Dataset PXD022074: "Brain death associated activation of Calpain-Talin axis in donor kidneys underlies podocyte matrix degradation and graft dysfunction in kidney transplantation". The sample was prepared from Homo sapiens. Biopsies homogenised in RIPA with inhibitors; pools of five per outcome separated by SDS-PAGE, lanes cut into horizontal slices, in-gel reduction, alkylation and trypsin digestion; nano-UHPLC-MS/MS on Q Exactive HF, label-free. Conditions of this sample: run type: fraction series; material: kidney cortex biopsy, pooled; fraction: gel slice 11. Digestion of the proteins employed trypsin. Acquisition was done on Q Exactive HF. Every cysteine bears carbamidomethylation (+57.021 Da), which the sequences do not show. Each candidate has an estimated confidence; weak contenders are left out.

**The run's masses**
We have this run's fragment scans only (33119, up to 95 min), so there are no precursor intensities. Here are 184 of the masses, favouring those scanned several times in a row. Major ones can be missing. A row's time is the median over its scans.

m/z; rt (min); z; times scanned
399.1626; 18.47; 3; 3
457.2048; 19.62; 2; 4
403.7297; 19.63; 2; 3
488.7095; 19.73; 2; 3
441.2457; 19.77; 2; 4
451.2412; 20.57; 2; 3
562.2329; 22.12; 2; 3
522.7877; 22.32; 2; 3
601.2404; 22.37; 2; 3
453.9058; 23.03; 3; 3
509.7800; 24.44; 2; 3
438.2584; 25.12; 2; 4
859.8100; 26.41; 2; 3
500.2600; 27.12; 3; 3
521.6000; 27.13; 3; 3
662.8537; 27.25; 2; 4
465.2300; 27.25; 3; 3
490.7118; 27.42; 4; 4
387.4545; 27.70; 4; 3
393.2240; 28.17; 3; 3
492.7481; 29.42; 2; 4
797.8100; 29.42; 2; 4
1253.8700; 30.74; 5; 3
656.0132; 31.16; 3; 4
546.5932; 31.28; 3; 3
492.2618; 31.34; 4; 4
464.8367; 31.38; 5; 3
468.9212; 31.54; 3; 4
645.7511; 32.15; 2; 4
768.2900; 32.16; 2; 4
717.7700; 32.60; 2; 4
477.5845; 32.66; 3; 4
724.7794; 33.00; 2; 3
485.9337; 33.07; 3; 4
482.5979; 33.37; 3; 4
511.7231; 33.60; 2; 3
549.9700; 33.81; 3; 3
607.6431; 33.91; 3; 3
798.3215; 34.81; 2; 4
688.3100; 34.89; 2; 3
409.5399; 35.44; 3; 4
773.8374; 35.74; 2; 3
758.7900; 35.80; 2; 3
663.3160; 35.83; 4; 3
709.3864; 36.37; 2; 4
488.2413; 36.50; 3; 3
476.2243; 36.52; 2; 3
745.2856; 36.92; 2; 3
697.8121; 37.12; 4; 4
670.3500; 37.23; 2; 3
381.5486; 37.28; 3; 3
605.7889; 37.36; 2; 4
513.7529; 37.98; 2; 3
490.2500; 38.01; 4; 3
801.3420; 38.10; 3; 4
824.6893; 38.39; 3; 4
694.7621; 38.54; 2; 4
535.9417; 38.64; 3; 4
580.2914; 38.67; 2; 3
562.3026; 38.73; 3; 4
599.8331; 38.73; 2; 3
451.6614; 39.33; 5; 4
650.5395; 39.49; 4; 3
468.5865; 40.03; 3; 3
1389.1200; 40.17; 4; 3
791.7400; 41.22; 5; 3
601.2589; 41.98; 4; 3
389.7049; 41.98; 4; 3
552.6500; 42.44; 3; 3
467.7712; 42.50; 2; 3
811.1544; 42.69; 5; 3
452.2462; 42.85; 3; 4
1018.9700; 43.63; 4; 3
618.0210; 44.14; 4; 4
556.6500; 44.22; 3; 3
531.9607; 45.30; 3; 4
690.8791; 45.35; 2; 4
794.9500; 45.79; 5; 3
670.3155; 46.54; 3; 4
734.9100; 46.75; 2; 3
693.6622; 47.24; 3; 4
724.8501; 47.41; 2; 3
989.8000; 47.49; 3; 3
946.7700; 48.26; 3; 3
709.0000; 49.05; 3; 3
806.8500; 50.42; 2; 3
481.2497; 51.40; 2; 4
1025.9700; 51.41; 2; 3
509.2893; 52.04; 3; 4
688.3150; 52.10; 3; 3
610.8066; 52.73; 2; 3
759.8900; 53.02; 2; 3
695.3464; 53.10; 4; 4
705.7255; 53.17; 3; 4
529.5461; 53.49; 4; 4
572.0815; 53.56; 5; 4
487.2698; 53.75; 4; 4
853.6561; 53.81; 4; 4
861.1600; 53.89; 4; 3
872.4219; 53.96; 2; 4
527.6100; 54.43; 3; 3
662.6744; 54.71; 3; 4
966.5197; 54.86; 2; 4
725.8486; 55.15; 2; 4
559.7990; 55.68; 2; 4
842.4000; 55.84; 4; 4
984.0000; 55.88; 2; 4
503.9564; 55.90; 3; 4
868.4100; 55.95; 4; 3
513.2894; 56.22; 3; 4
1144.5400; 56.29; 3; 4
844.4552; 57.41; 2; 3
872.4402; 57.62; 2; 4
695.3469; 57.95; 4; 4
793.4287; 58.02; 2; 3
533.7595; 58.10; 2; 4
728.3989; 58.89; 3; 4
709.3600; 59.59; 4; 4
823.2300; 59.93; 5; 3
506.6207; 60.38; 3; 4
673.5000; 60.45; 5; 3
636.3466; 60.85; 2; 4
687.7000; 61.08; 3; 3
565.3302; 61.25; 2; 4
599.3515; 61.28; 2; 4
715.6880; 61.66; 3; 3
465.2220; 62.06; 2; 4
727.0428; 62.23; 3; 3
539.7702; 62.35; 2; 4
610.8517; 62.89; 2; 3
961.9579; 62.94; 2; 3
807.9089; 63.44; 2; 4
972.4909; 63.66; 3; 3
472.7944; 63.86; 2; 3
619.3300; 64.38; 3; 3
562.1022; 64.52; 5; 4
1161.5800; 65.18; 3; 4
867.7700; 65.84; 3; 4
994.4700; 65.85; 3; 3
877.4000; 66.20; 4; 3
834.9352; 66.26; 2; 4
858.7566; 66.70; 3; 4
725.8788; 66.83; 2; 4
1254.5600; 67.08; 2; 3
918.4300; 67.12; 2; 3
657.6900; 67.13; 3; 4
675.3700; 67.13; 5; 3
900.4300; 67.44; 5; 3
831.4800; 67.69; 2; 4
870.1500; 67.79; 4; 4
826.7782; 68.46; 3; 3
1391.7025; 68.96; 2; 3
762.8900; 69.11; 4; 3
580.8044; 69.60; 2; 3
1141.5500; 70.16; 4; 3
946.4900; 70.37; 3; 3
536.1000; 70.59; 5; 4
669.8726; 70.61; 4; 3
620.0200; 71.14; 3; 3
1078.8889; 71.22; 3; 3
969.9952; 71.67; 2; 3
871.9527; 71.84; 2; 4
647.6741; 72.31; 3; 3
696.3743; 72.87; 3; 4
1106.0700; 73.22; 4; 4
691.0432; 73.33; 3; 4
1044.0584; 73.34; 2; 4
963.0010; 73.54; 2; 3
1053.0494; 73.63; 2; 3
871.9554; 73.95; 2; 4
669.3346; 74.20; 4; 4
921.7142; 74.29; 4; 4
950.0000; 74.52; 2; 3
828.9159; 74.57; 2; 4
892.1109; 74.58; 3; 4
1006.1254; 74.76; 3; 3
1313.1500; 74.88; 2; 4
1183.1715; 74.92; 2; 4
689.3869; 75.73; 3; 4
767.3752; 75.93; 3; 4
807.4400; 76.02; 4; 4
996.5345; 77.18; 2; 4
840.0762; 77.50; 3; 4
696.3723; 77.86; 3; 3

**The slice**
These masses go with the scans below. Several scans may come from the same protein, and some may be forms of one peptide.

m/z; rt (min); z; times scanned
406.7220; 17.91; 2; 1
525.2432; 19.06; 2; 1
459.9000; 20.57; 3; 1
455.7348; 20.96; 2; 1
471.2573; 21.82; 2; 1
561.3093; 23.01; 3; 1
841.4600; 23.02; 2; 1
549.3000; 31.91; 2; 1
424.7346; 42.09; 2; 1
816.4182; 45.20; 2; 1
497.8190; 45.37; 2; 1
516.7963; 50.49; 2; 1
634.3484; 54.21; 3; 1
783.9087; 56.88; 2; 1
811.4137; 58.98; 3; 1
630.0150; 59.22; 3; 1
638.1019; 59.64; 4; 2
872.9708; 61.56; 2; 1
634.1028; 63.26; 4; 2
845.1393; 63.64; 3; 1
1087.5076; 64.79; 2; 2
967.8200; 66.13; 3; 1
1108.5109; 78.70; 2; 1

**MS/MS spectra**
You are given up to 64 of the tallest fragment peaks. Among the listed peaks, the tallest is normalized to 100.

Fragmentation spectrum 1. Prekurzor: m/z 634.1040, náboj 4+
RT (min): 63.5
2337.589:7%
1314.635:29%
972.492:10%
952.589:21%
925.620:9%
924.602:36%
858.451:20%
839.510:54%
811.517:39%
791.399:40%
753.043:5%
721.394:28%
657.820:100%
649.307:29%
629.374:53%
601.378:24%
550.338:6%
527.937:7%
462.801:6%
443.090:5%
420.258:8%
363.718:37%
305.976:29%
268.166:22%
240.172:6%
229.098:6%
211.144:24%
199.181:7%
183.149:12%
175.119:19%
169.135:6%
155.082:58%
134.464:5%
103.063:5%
Peptide candidates: {"YRIPVPILPGLPMNNHGNYIVR": "strong"}
Peak assignments: 155.082 (int(PG)) | 175.119 (y1) | 183.149 (int(IP-CO)) | 211.144 (int(IP)) | 229.098 (int(PM)) | 268.166 (int(LPG)) | 363.718 (b6(2+)) | 420.258 (b7(2+)) | 527.937 (y14(3+)) | 550.338 (y4) | 601.378 (b11-H2O(2+)) | 629.374 (b5) | 649.307 (y11-NH3(2+)) | 657.820 (y11(2+)) | 721.394 (y6) | 791.399 (y14(2+)) | 811.517 (a7) | 839.510 (b7) | 858.451 (y7) | 924.602 (a8) | 952.589 (b8) | 972.492 (y8) | 1314.635 (y11)

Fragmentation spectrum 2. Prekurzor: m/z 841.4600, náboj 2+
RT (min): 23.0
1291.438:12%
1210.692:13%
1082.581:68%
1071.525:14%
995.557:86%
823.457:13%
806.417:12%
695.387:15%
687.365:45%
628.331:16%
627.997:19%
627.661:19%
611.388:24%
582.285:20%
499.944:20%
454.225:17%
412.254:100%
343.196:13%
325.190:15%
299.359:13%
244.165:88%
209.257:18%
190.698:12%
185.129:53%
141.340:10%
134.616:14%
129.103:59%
Peptide candidates: {"ALASEKSPTADAKPAPK": "very strong"}
Peak assignments: 129.103 (y1-H2O) | 185.129 (b2) | 244.165 (y2) | 325.190 (b4-H2O) | 343.196 (b4) | 412.254 (y4) | 454.225 (b5-H2O) | 611.388 (y6) | 687.365 (b7) | 995.557 (y10) | 1071.525 (b11) | 1082.581 (y11) | 1210.692 (y12)

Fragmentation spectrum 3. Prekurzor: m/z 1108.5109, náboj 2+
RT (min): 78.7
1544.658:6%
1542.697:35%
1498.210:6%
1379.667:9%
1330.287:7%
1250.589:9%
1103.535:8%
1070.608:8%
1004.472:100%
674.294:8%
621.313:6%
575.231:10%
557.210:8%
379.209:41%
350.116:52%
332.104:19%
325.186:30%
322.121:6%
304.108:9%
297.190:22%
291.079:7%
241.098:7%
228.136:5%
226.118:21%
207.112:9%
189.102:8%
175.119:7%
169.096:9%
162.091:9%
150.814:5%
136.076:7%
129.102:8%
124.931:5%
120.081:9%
Peptide candidates: {"(+42.01)-FCPAGVYEFVPVEQGDGFR": "weak"}
Peak assignments: 120.081 (F immonium) | 136.076 (Y immonium) | 162.091 (a1) | 169.096 (int(PA)) | 175.119 (y1) | 226.118 (int(PAG)) | 228.136 (int(AGV)) | 322.121 (a2) | 325.186 (int(PAGV)) | 332.104 (b2-H2O) | 350.116 (b2) | 379.209 (y3) | 557.210 (b5-H2O) | 575.231 (b5) | 674.294 (b6) | 1004.472 (y9) | 1103.535 (y10) | 1379.667 (y12) | 1542.697 (y13)

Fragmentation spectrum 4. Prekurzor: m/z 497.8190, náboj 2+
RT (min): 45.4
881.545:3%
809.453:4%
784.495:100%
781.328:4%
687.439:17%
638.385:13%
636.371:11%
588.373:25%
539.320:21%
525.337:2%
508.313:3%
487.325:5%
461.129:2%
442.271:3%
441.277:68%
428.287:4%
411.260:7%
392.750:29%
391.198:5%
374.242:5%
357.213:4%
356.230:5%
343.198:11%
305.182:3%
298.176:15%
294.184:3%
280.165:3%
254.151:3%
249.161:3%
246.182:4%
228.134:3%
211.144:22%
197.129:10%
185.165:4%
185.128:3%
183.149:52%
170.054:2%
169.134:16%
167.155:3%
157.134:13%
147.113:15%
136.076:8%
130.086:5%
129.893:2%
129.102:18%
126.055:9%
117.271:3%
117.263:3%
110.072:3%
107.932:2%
Peptide candidates: {"LPPVTLQVK": "very strong"}
Peak assignments: 129.102 (y1-H2O) | 130.086 (y1-NH3) | 147.113 (y1) | 169.134 (int(PV-CO)) | 183.149 (a2) | 197.129 (int(PV)) | 211.144 (b2) | 228.134 (int(QV)) | 246.182 (y2) | 280.165 (int(PVT-H2O)) | 294.184 (int(PPV)) | 298.176 (int(PVT)) | 343.198 (int(TLQ)) | 356.230 (y3-H2O) | 357.213 (y3-NH3) | 374.242 (y3) | 392.750 (y7(2+)) | 411.260 (int(PVTL)) | 441.277 (y8(2+)) | 487.325 (y4) | 508.313 (b5) | 539.320 (int(PVTLQ)) | 588.373 (y5) | 636.371 (int(PPVTLQ)) | 638.385 (int(PVTLQV)) | 687.439 (y6) | 784.495 (y7) | 881.545 (y8)

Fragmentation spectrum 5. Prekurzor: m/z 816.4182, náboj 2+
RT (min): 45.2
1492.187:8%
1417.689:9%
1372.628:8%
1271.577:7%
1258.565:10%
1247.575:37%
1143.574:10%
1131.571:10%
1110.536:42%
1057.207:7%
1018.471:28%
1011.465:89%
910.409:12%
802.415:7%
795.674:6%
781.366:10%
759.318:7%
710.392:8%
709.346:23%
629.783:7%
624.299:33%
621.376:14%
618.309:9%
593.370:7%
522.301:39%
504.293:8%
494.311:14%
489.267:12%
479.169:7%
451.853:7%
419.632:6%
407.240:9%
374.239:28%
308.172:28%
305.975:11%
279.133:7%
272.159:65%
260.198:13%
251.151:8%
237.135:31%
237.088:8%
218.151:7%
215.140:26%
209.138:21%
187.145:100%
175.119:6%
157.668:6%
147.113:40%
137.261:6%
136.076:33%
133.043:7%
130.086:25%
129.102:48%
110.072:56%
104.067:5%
Peptide candidates: {"TIGLHVTEYEDNLK": "very strong"}
Peak assignments: 110.072 (H immonium) | 129.102 (y1-H2O) | 130.086 (y1-NH3) | 136.076 (Y immonium) | 147.113 (y1) | 187.145 (a2) | 209.138 (int(HV-CO)) | 215.140 (b2) | 237.135 (int(HV)) | 251.151 (int(LH)) | 260.198 (y2) | 272.159 (b3) | 308.172 (int(GLH)) | 374.239 (y3) | 407.240 (int(GLHV)) | 489.267 (y4) | 494.311 (a5) | 504.293 (b5-H2O) | 522.301 (b5) | 618.309 (y5) | 621.376 (b6) | 624.299 (y10(2+)) | 709.346 (y12(2+)) | 781.366 (y6) | 910.409 (y7) | 1011.465 (y8) | 1110.536 (y9) | 1143.574 (b10) | 1247.575 (y10) | 1372.628 (b12) | 1417.689 (y12)

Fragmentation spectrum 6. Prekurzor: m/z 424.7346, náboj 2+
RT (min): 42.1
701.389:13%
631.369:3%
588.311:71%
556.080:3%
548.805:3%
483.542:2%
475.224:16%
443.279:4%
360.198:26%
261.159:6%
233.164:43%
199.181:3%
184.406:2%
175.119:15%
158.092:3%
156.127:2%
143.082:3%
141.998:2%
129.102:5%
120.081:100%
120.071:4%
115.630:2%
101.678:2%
Peptide candidates: {"FLLDNAR": "very strong"}
Peak assignments: 120.081 (F immonium) | 158.092 (y1-NH3) | 175.119 (y1) | 233.164 (a2) | 261.159 (b2) | 360.198 (y3) | 475.224 (y4) | 588.311 (y5) | 701.389 (y6)

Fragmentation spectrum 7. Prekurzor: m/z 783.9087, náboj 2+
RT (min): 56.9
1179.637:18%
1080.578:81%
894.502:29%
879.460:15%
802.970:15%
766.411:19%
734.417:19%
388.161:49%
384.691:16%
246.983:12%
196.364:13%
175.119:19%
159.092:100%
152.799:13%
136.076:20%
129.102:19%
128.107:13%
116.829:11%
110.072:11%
Peptide candidates: {"NSWVWKELYSVR": "strong"}
Peak assignments: 136.076 (Y immonium) | 159.092 (W immonium) | 175.119 (y1) | 388.161 (b3) | 766.411 (y6) | 894.502 (y7) | 1080.578 (y8) | 1179.637 (y9)

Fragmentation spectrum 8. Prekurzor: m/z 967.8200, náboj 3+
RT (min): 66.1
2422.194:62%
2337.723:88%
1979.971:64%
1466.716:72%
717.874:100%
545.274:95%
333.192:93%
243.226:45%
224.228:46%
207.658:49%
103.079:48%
Peptide candidates: {"AAQIGAHTLSGACLDPGAFKELFPDWK selected as M+1": "weak"}
Peak assignments: 333.192 (y2) | 545.274 (y4) | 717.874 (y12(2+)) | 1466.716 (b15)

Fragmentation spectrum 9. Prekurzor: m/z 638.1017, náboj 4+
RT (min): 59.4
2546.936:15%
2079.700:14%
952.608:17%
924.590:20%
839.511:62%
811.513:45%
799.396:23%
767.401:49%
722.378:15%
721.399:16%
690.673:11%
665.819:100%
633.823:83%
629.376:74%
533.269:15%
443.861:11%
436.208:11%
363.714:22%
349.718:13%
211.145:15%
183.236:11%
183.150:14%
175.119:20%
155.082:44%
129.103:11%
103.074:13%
Compared with scan 1, this peptide measures about 15.99 Da heavier. Shared peaks include scan 1's b5, b6(2+), b7, b8, y1 and y6. Moved by the same mass, divided by the ion's charge: that scan's y11(2+) to 665.819, y14(2+) to 799.396, y14(3+) to 533.269.
Peptide candidates: {"YRIPVPILPGLPM(+15.99)NNHGNYIVR": "strong"}
Peak assignments: 155.082 (int(PG)) | 175.119 (y1) | 183.150 (int(IP-CO)) | 211.145 (int(IP)) | 363.714 (b6(2+)) | 533.269 (y14(3+)) | 629.376 (b5) | 633.823 (y11-CH4SO(2+)) | 665.819 (y11(2+)) | 721.399 (y6) | 767.401 (y14-CH4SO(2+)) | 799.396 (y14(2+)) | 811.513 (a7) | 839.511 (b7) | 952.608 (b8)

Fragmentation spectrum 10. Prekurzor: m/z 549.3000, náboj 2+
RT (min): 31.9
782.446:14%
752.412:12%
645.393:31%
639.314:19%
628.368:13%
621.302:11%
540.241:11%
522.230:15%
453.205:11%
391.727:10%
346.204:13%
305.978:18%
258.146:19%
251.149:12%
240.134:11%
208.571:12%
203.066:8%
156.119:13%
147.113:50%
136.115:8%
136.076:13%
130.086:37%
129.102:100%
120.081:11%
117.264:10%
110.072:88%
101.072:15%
Peptide candidates: {"SDLHSVLAQK": "very strong"}
Peak assignments: 101.072 (Q immonium) | 110.072 (H immonium) | 129.102 (y1-H2O) | 130.086 (y1-NH3) | 147.113 (y1) | 203.066 (b2) | 251.149 (int(LH)) | 258.146 (y2-NH3) | 346.204 (y3) | 391.727 (y7(2+)) | 453.205 (b4) | 522.230 (b5-H2O) | 540.241 (b5) | 621.302 (b6-H2O) | 628.368 (y6-NH3) | 639.314 (b6) | 645.393 (y6) | 782.446 (y7)

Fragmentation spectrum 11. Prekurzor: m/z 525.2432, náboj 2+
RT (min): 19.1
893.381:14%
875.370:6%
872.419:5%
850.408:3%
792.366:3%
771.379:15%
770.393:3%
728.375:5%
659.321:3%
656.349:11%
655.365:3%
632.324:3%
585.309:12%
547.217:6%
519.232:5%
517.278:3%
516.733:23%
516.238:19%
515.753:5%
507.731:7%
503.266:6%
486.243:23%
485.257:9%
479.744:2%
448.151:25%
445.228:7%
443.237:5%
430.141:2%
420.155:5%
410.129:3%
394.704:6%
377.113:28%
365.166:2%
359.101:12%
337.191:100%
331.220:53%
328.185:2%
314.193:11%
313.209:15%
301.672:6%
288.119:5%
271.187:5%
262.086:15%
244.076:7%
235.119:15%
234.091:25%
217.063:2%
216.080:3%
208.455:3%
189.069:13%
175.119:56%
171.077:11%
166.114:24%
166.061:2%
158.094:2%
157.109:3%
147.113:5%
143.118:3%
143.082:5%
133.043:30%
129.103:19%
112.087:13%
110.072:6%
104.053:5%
Peptide candidates: {"CTDAVGDRR": "very strong"}
Peak assignments: 112.087 (R-NH3 immonium) | 133.043 (a1) | 157.109 (y1-H2O) | 158.094 (y1-NH3) | 175.119 (y1) | 234.091 (a2) | 244.076 (b2-H2O) | 262.086 (b2) | 288.119 (int(TDA)) | 301.672 (y5(2+)) | 313.209 (y2-H2O) | 314.193 (y2-NH3) | 328.185 (y6-H2O(2+)) | 331.220 (y2) | 337.191 (y6(2+)) | 359.101 (b3-H2O) | 377.113 (b3) | 394.704 (y7(2+)) | 420.155 (a4) | 430.141 (b4-H2O) | 445.228 (y8(2+)) | 448.151 (b4) | 485.257 (y4-H2O) | 486.243 (y4-NH3) | 503.266 (y4) | 516.238 (precursor-H2O(2+)) | 516.733 (precursor-NH3(2+)) | 547.217 (b5) | 585.309 (y5-NH3) | 655.365 (y6-H2O) | 656.349 (y6-NH3) | 770.393 (y7-H2O) | 771.379 (y7-NH3) | 872.419 (y8-NH3) | 875.370 (b8)

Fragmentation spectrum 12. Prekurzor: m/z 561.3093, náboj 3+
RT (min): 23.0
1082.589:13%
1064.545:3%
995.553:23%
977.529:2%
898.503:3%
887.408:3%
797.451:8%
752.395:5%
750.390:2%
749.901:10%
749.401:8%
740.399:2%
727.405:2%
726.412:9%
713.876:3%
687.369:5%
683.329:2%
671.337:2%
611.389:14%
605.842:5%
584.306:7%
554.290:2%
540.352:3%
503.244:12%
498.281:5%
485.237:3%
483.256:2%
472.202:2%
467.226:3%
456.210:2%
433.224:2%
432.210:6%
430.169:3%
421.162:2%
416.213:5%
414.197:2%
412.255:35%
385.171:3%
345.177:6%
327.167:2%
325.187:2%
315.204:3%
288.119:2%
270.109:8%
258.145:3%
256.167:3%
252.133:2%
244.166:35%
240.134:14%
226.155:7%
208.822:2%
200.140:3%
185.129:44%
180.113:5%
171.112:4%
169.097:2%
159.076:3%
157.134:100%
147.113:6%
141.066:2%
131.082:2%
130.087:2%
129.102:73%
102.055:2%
The same neutral mass as scan 2, in a different charge state and at about the same time. The peaks in common include that scan's b2, b7, y2, y4, y6, y10 and y11.
Peptide candidates: {"ALASEKSPTADAKPAPK": "very strong"}
Peak assignments: 102.055 (E immonium) | 129.102 (y1-H2O) | 130.087 (y1-NH3) | 131.082 (int(AS-CO)) | 141.066 (int(AS-H2O)) | 147.113 (y1) | 157.134 (a2) | 159.076 (int(AS)) | 169.097 (int(PA)) | 185.129 (b2) | 200.140 (int(AK)) | 226.155 (y2-H2O) | 240.134 (int(EK-H2O)) | 244.166 (y2) | 256.167 (b3) | 258.145 (int(EK)) | 270.109 (int(ASE-H2O)) | 288.119 (int(ASE)) | 315.204 (y3) | 325.187 (b4-H2O) | 327.167 (int(SEK-H2O)) | 345.177 (int(SEK)) | 385.171 (int(PTAD)) | 412.255 (y4) | 416.213 (int(ASEK)) | 432.210 (int(SEKS)) | 456.210 (int(PTADA)) | 498.281 (y10(2+)) | 540.352 (y5) | 584.306 (int(PTADAK)) | 605.842 (y12(2+)) | 611.389 (y6) | 687.369 (b7) | 713.876 (y14(2+)) | 726.412 (y7) | 740.399 (y15-H2O(2+)) | 749.401 (y15(2+)) | 749.901 (y15(2+) iso1) | 797.451 (y8) | 898.503 (y9) | 995.553 (y10) | 1082.589 (y11)

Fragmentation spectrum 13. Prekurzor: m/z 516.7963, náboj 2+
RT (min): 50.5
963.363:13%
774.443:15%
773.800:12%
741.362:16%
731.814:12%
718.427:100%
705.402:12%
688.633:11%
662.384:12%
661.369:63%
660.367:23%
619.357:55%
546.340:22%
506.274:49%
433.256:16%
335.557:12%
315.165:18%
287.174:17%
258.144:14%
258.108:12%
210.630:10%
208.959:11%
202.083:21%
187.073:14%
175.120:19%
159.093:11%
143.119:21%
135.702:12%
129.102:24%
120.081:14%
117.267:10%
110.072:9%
Peptide candidates: {"SGGIVISPFR": "very strong"}
Peak assignments: 120.081 (F immonium) | 175.120 (y1) | 202.083 (b3) | 287.174 (a4) | 315.165 (b4) | 506.274 (y4) | 619.357 (y5) | 718.427 (y6)

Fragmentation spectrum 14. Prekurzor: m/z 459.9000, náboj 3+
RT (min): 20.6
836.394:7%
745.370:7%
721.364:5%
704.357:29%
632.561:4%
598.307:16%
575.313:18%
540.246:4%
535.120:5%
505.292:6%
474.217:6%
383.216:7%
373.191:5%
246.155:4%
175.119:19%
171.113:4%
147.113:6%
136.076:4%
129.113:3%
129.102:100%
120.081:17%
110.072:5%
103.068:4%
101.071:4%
Peptide candidates: {"VKADQDSEAMKR": "strong"}
Peak assignments: 101.071 (Q immonium) | 129.113 (R immonium) | 175.119 (y1) | 474.217 (y8-NH3(2+)) | 505.292 (y4) | 540.246 (y9(2+)) | 721.364 (y6) | 836.394 (y7)

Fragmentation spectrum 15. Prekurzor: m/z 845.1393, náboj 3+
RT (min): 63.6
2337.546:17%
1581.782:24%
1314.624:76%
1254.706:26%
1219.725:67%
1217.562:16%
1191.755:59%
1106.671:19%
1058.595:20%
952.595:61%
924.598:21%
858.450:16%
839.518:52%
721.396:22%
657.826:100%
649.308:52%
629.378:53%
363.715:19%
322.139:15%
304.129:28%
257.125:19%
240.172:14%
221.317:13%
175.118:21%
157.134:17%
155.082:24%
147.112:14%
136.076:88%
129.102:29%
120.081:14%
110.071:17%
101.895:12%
The same neutral mass as scan 1, at another charge and at about the same time. The peaks in common include that scan's b6(2+), b7, b8, y1, y6, y7, y11 and y11(2+).
Peptide candidates: {"YRIPVPILPGLPMNNHGNYIVR": "strong"}
Peak assignments: 110.071 (H immonium) | 136.076 (Y immonium) | 155.082 (int(PG)) | 175.118 (y1) | 363.715 (b6(2+)) | 629.378 (b5) | 649.308 (y11-NH3(2+)) | 657.826 (y11(2+)) | 721.396 (y6) | 839.518 (b7) | 858.450 (y7) | 924.598 (a8) | 952.595 (b8) | 1106.671 (b10) | 1191.755 (a11) | 1217.562 (y10) | 1219.725 (b11) | 1314.624 (y11) | 1581.782 (y14)

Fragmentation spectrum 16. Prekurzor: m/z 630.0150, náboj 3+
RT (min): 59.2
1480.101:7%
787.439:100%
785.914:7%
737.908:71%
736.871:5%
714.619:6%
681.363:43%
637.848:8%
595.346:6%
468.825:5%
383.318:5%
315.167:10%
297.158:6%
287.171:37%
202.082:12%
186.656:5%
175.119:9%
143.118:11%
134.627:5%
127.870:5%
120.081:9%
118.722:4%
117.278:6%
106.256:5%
Against scan 13, this peptide measures about 855.45 Da heavier. The peaks in common include scan 13's b3, b4 and y1.
Peptide candidates: {"SGGIVISPFRLEELTNR": "strong"}
Peak assignments: 120.081 (F immonium) | 175.119 (y1) | 202.082 (b3) | 287.171 (a4) | 297.158 (b4-H2O) | 315.167 (b4) | 637.848 (y10(2+)) | 681.363 (y11(2+)) | 737.908 (y12(2+)) | 787.439 (y13(2+))

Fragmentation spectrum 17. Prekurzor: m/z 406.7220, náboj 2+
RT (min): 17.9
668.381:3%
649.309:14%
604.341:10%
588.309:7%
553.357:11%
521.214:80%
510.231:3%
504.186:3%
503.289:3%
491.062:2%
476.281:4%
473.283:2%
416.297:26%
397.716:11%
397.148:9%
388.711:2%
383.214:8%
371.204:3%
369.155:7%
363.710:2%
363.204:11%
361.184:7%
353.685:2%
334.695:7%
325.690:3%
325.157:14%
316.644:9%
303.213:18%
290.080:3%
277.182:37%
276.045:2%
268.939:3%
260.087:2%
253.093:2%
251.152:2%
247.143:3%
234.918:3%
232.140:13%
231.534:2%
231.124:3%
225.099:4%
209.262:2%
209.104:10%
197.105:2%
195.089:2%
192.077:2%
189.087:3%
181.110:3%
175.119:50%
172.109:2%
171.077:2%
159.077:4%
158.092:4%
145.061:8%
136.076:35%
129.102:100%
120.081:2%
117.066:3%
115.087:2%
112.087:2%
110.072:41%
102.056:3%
Peptide candidates: {"SGDHLKR": "very strong"}
Peak assignments: 110.072 (H immonium) | 112.087 (R-NH3 immonium) | 117.066 (a2) | 145.061 (b2) | 158.092 (y1-NH3) | 175.119 (y1) | 260.087 (b3) | 277.182 (y4(2+)) | 303.213 (y2) | 325.690 (y5-H2O(2+)) | 334.695 (y5(2+)) | 363.204 (y6(2+)) | 397.148 (b4) | 397.716 (precursor-H2O(2+)) | 416.297 (y3) | 510.231 (b5) | 553.357 (y4) | 668.381 (y5)

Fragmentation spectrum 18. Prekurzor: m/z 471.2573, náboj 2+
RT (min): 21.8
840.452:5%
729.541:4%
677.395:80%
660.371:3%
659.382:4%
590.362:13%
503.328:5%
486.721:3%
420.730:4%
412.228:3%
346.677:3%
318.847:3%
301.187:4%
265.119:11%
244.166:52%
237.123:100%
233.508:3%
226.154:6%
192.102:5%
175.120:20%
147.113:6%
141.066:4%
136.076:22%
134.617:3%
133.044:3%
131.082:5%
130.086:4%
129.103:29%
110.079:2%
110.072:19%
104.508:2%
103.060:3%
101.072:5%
Peptide candidates: {"TYSSSLKR": "very strong"}
Peak assignments: 136.076 (Y immonium) | 175.120 (y1) | 237.123 (a2) | 265.119 (b2) | 420.730 (y7(2+)) | 503.328 (y4) | 590.362 (y5) | 659.382 (y6-H2O) | 660.371 (y6-NH3) | 677.395 (y6) | 840.452 (y7)

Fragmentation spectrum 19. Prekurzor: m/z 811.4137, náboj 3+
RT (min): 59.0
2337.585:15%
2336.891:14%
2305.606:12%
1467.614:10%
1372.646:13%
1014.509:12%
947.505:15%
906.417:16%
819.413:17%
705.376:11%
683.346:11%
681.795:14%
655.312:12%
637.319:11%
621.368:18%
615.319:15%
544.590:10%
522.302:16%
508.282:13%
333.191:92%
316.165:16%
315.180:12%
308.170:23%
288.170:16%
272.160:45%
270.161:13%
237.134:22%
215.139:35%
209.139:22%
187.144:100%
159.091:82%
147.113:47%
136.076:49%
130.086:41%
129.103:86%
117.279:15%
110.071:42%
Against scan 5, the neutral mass is about 800.40 Da heavier. The peaks in common include that scan's b2, b3, b5, b6, b12 and y1.
Peptide candidates: {"TIGLHVTEYEDNLKNSWVWK": "very strong"}
Peak assignments: 110.071 (H immonium) | 129.103 (y1-H2O) | 130.086 (y1-NH3) | 136.076 (Y immonium) | 147.113 (y1) | 159.091 (W immonium) | 187.144 (a2) | 209.139 (int(HV-CO)) | 215.139 (b2) | 237.134 (int(HV)) | 272.160 (b3) | 308.170 (int(GLH)) | 315.180 (y2-H2O) | 316.165 (y2-NH3) | 333.191 (y2) | 522.302 (b5) | 621.368 (b6) | 705.376 (y5) | 819.413 (y6) | 947.505 (y7) | 1014.509 (b9) | 1372.646 (b12)

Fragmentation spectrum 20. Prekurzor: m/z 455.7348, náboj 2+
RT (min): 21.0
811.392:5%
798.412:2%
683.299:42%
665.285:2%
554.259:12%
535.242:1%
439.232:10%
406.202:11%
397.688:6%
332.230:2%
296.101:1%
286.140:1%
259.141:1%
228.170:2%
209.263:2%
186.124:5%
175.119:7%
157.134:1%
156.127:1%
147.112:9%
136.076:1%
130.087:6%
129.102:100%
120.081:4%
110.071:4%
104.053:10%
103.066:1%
Peptide candidates: {"VKEDYTR": "very strong"}
Peak assignments: 136.076 (Y immonium) | 175.119 (y1) | 228.170 (b2) | 259.141 (y2-NH3) | 397.688 (y6-NH3(2+)) | 406.202 (y6(2+)) | 439.232 (y3) | 554.259 (y4) | 665.285 (y5-H2O) | 683.299 (y5) | 811.392 (y6)

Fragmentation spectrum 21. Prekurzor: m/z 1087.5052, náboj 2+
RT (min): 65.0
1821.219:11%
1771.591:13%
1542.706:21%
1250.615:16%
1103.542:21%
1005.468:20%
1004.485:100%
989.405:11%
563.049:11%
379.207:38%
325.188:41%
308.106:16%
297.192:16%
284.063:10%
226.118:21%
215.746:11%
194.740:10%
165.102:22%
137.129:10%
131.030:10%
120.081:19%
Peptide candidates: {"FCPAGVYEFVPVEQGDGFR": "strong"}
Peak assignments: 120.081 (F immonium) | 226.118 (int(PAG)) | 308.106 (b2) | 325.188 (int(PAGV)) | 379.207 (y3) | 1004.485 (y9) | 1005.468 (y18-NH3(2+)) | 1103.542 (y10) | 1250.615 (y11) | 1542.706 (y13)

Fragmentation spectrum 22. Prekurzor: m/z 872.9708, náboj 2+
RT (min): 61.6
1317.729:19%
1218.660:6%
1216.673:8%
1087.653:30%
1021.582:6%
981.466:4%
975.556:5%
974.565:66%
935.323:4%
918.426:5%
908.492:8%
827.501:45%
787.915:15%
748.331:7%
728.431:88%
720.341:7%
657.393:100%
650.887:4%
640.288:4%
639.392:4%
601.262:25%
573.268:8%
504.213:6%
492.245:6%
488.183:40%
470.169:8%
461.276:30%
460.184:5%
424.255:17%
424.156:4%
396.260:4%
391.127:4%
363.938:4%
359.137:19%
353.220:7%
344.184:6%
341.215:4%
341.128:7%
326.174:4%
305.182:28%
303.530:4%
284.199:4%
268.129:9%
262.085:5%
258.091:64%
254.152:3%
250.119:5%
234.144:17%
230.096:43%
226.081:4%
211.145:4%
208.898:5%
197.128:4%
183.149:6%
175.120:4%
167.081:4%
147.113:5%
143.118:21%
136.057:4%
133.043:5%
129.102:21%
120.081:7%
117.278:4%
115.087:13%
Peptide candidates: {"GLPCTELFVAPVGVASK": "very strong"}
Peak assignments: 120.081 (F immonium) | 129.102 (y1-H2O) | 133.043 (C(cam) immonium) | 143.118 (a2) | 147.113 (y1) | 183.149 (int(LP-CO)) | 197.128 (int(PV)) | 211.145 (int(LP)) | 230.096 (int(PC-CO)) | 234.144 (y2) | 254.152 (int(PVG)) | 258.091 (int(PC)) | 262.085 (int(CT)) | 305.182 (y3) | 326.174 (int(TEL-H2O)) | 341.128 (int(PCT-H2O)) | 344.184 (int(TEL)) | 353.220 (int(PVGV)) | 359.137 (int(PCT)) | 391.127 (int(CTE)) | 424.255 (int(PVGVA)) | 461.276 (y5) | 488.183 (int(PCTE)) | 504.213 (int(CTEL)) | 601.262 (int(PCTEL)) | 657.393 (y7) | 728.431 (y8) | 748.331 (int(PCTELF)) | 787.915 (y15(2+)) | 827.501 (y9) | 918.426 (b8) | 974.565 (y10) | 1087.653 (y11) | 1317.729 (y13)

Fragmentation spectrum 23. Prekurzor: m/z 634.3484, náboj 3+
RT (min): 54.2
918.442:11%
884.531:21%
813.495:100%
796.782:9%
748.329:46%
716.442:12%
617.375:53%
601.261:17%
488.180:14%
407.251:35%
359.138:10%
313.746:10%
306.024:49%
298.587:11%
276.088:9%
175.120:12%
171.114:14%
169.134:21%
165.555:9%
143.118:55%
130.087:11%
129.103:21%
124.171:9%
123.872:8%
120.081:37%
Against scan 22, this peptide measures about 156.10 Da heavier. The peaks in common include that scan's b8. Shifted by that mass: that scan's y5 to 617.375 (y6 here), y7 to 813.495 (y8 here), y8 to 884.531 (y9 here).
Peptide candidates: {"GLPCTELFVAPVGVASKR": "strong"}
Peak assignments: 120.081 (F immonium) | 143.118 (a2) | 171.114 (b2) | 175.120 (y1) | 359.138 (int(PCT)) | 407.251 (y8(2+)) | 488.180 (int(PCTE)) | 617.375 (y6) | 716.442 (y7) | 813.495 (y8) | 884.531 (y9) | 918.442 (b8)

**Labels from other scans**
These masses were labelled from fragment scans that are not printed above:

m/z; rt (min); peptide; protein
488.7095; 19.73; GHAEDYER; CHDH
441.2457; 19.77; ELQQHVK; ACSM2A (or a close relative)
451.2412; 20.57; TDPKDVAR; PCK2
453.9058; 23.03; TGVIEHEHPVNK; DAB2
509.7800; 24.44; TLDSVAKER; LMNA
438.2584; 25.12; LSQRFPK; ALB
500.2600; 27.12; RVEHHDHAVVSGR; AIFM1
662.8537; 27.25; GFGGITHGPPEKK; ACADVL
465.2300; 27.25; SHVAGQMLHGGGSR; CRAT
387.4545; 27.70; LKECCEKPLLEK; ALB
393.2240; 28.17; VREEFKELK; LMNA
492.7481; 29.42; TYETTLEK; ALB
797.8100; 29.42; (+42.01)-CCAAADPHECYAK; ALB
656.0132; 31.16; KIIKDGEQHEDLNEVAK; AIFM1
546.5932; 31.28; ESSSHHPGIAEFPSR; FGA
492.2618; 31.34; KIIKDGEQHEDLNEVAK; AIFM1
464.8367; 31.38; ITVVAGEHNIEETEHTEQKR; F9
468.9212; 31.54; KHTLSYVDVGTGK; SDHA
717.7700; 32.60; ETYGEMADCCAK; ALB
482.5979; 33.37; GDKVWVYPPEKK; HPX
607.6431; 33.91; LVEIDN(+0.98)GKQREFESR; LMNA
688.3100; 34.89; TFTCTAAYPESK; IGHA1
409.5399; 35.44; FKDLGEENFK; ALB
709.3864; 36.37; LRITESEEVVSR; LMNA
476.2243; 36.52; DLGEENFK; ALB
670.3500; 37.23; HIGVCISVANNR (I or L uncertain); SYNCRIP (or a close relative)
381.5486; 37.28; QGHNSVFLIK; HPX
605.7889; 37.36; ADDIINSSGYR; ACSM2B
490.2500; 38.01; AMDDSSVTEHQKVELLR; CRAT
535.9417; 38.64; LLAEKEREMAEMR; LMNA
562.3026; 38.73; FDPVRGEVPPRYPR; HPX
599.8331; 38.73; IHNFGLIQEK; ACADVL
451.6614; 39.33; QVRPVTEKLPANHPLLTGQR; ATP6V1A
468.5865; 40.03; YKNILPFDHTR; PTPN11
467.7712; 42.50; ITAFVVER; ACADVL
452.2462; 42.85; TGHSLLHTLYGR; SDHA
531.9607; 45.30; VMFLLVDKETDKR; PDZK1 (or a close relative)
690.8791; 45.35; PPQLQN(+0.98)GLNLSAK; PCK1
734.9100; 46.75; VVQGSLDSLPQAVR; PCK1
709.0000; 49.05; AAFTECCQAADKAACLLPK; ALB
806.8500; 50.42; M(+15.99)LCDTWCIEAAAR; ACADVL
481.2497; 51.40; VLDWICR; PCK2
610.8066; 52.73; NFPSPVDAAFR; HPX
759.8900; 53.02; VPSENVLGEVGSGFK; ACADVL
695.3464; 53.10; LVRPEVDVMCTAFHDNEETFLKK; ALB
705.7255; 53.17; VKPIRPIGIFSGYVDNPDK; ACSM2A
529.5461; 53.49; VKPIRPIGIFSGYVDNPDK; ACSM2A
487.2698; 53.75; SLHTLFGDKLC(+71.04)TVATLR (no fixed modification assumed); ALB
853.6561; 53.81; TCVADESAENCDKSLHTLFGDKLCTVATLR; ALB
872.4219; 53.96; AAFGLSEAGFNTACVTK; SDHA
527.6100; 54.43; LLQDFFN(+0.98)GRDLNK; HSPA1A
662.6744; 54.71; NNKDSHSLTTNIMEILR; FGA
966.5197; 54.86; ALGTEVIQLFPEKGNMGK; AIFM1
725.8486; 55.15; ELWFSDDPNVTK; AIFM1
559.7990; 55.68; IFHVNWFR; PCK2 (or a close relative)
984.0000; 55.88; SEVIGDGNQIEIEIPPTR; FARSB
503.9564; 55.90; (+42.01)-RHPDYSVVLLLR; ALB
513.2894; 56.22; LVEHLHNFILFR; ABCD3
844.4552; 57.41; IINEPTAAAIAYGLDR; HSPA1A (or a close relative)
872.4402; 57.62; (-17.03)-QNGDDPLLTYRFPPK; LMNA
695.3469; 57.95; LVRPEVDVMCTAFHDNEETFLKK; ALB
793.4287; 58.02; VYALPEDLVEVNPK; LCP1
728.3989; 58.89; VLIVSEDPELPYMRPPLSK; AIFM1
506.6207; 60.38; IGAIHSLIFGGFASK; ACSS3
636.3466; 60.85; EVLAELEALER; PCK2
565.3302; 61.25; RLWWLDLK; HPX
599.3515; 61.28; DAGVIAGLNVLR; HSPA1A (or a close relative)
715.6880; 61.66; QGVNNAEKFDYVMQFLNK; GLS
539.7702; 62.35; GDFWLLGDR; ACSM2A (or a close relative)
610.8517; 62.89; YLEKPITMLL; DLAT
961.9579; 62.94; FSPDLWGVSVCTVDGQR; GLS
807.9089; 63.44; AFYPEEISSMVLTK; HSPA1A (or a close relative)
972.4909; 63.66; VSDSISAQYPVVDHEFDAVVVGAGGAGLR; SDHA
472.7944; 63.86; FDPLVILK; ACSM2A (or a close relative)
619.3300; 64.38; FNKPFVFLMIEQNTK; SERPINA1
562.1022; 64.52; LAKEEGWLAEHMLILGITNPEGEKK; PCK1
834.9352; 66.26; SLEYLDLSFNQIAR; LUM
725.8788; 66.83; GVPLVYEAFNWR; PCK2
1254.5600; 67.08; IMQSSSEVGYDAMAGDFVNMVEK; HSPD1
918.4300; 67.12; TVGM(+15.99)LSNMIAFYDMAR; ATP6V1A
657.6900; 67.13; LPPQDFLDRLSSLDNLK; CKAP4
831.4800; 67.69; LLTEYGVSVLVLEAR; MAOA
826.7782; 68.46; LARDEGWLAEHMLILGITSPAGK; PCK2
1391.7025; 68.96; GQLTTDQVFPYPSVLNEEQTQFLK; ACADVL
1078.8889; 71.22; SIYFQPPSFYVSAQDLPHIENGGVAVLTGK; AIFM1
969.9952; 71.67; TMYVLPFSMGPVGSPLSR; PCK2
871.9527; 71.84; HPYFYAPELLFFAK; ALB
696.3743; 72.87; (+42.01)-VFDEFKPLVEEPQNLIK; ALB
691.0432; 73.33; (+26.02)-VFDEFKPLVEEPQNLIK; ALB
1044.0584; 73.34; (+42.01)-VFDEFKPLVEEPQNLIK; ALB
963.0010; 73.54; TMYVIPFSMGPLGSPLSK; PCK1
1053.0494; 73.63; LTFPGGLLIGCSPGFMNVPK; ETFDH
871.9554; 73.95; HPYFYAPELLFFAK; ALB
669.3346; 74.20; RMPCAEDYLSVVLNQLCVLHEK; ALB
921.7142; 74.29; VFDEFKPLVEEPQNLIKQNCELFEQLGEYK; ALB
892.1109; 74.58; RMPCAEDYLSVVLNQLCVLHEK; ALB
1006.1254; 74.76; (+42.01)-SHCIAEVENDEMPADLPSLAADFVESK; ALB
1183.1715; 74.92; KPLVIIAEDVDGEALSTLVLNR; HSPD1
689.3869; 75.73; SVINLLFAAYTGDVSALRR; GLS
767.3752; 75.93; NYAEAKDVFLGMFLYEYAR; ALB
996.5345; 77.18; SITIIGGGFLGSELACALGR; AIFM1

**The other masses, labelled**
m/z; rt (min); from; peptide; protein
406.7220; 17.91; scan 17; SGDHLKR; TRIP4
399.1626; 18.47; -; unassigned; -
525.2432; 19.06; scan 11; CTDAVGDRR; C9
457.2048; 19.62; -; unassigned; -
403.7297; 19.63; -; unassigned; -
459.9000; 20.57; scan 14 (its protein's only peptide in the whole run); VKADQDSEAMKR; TLN1 (rests on one peptide)
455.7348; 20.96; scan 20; VKEDYTR; GALNT14
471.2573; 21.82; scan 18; TYSSSLKR; LAD1
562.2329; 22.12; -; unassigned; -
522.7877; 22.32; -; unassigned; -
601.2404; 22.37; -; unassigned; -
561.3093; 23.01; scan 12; ALASEKSPTADAKPAPK; LAD1
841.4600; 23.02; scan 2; ALASEKSPTADAKPAPK; LAD1
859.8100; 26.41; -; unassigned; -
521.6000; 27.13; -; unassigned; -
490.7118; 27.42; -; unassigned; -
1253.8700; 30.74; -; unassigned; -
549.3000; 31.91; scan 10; SDLHSVLAQK; ATG16L1
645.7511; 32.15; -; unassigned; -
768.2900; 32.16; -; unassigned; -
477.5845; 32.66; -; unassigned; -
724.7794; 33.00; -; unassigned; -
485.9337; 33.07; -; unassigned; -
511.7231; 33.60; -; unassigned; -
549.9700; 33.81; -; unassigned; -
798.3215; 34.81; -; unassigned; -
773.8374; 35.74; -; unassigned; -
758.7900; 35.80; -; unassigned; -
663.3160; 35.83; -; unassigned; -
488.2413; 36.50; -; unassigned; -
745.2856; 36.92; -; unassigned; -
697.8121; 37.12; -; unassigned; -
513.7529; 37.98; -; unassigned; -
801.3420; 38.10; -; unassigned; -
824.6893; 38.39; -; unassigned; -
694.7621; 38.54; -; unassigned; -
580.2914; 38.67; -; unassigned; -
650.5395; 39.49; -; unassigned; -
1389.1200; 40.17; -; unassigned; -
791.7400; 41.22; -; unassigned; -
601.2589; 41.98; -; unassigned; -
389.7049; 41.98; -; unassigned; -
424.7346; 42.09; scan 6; FLLDNAR; ATG16L1
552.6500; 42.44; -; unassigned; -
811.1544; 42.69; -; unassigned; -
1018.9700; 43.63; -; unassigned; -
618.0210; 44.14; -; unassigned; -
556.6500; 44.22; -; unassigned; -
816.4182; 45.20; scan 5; TIGLHVTEYEDNLK; ETFDH
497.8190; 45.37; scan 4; LPPVTLQVK; LAD1
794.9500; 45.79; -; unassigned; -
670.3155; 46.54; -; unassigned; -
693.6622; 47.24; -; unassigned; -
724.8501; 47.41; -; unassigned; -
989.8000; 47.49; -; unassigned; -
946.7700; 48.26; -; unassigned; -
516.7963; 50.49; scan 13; SGGIVISPFR; CCDC6
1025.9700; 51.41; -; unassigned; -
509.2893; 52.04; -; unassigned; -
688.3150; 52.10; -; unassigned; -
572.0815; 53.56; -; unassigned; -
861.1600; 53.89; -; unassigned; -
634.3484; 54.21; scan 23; GLPCTELFVAPVGVASKR; LAD1
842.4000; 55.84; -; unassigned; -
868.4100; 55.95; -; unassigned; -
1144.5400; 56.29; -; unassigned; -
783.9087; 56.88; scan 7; NSWVWKELYSVR; ETFDH
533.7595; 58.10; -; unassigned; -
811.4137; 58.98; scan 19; TIGLHVTEYEDNLKNSWVWK; ETFDH
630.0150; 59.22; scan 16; SGGIVISPFRLEELTNR; CCDC6
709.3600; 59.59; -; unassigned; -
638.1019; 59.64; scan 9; YRIPVPILPGLPM(+15.99)NNHGNYIVR; ETFDH
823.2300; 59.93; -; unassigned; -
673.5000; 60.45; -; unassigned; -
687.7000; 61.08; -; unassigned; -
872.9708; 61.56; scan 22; GLPCTELFVAPVGVASK; LAD1
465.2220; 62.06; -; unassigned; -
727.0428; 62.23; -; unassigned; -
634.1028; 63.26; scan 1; YRIPVPILPGLPMNNHGNYIVR; ETFDH
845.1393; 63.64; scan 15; YRIPVPILPGLPMNNHGNYIVR; ETFDH
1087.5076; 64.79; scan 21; FCPAGVYEFVPVEQGDGFR; ETFDH
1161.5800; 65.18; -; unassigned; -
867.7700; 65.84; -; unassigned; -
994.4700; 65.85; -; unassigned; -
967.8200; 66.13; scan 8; AAQIGAHTLSGACLDPGAFKELFPDWK selected as M+1 (uncertain); ETFDH, if the peptide is right
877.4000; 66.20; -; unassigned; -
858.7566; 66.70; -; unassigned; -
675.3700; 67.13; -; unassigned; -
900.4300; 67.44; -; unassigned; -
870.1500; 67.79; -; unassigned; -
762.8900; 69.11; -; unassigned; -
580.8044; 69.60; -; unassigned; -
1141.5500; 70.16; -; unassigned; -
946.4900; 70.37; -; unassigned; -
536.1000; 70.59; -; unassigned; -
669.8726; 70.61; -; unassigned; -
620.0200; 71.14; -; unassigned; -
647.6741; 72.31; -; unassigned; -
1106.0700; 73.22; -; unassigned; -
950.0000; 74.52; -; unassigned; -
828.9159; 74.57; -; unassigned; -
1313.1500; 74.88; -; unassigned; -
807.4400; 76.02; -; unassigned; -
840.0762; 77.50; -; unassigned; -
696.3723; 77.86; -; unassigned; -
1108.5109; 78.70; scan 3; (+42.01)-FCPAGVYEFVPVEQGDGFR (only a guess); ETFDH, if the peptide is right

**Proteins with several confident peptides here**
- Scans 1, 5, 7, 9, 15, 19 and 21: 5 peptides of Electron transfer flavoprotein-ubiquinone oxidoreductase, mitochondrial (ETFDH, Q16134). These scans cover residues 154-175, 427-452 and 560-578 of its 617 residues. Scans 3 and 8 may belong here too.
- Scans 2, 4, 12, 18, 22 and 23: 5 peptides of Ladinin-1 (LAD1, O00515). These scans cover residues 266-282, 336-344, 361-368 and 425-442 of its 517 residues.
- Scans 6 and 10: 2 peptides of Autophagy-related protein 16-1 (ATG16L1, Q676U5). These scans cover residues 46-55 and 416-422 of its 607 residues.
- Scans 13 and 16: 2 peptides of Coiled-coil domain-containing protein 6 (CCDC6, Q16204). These scans cover residues 46-62 of its 474 residues.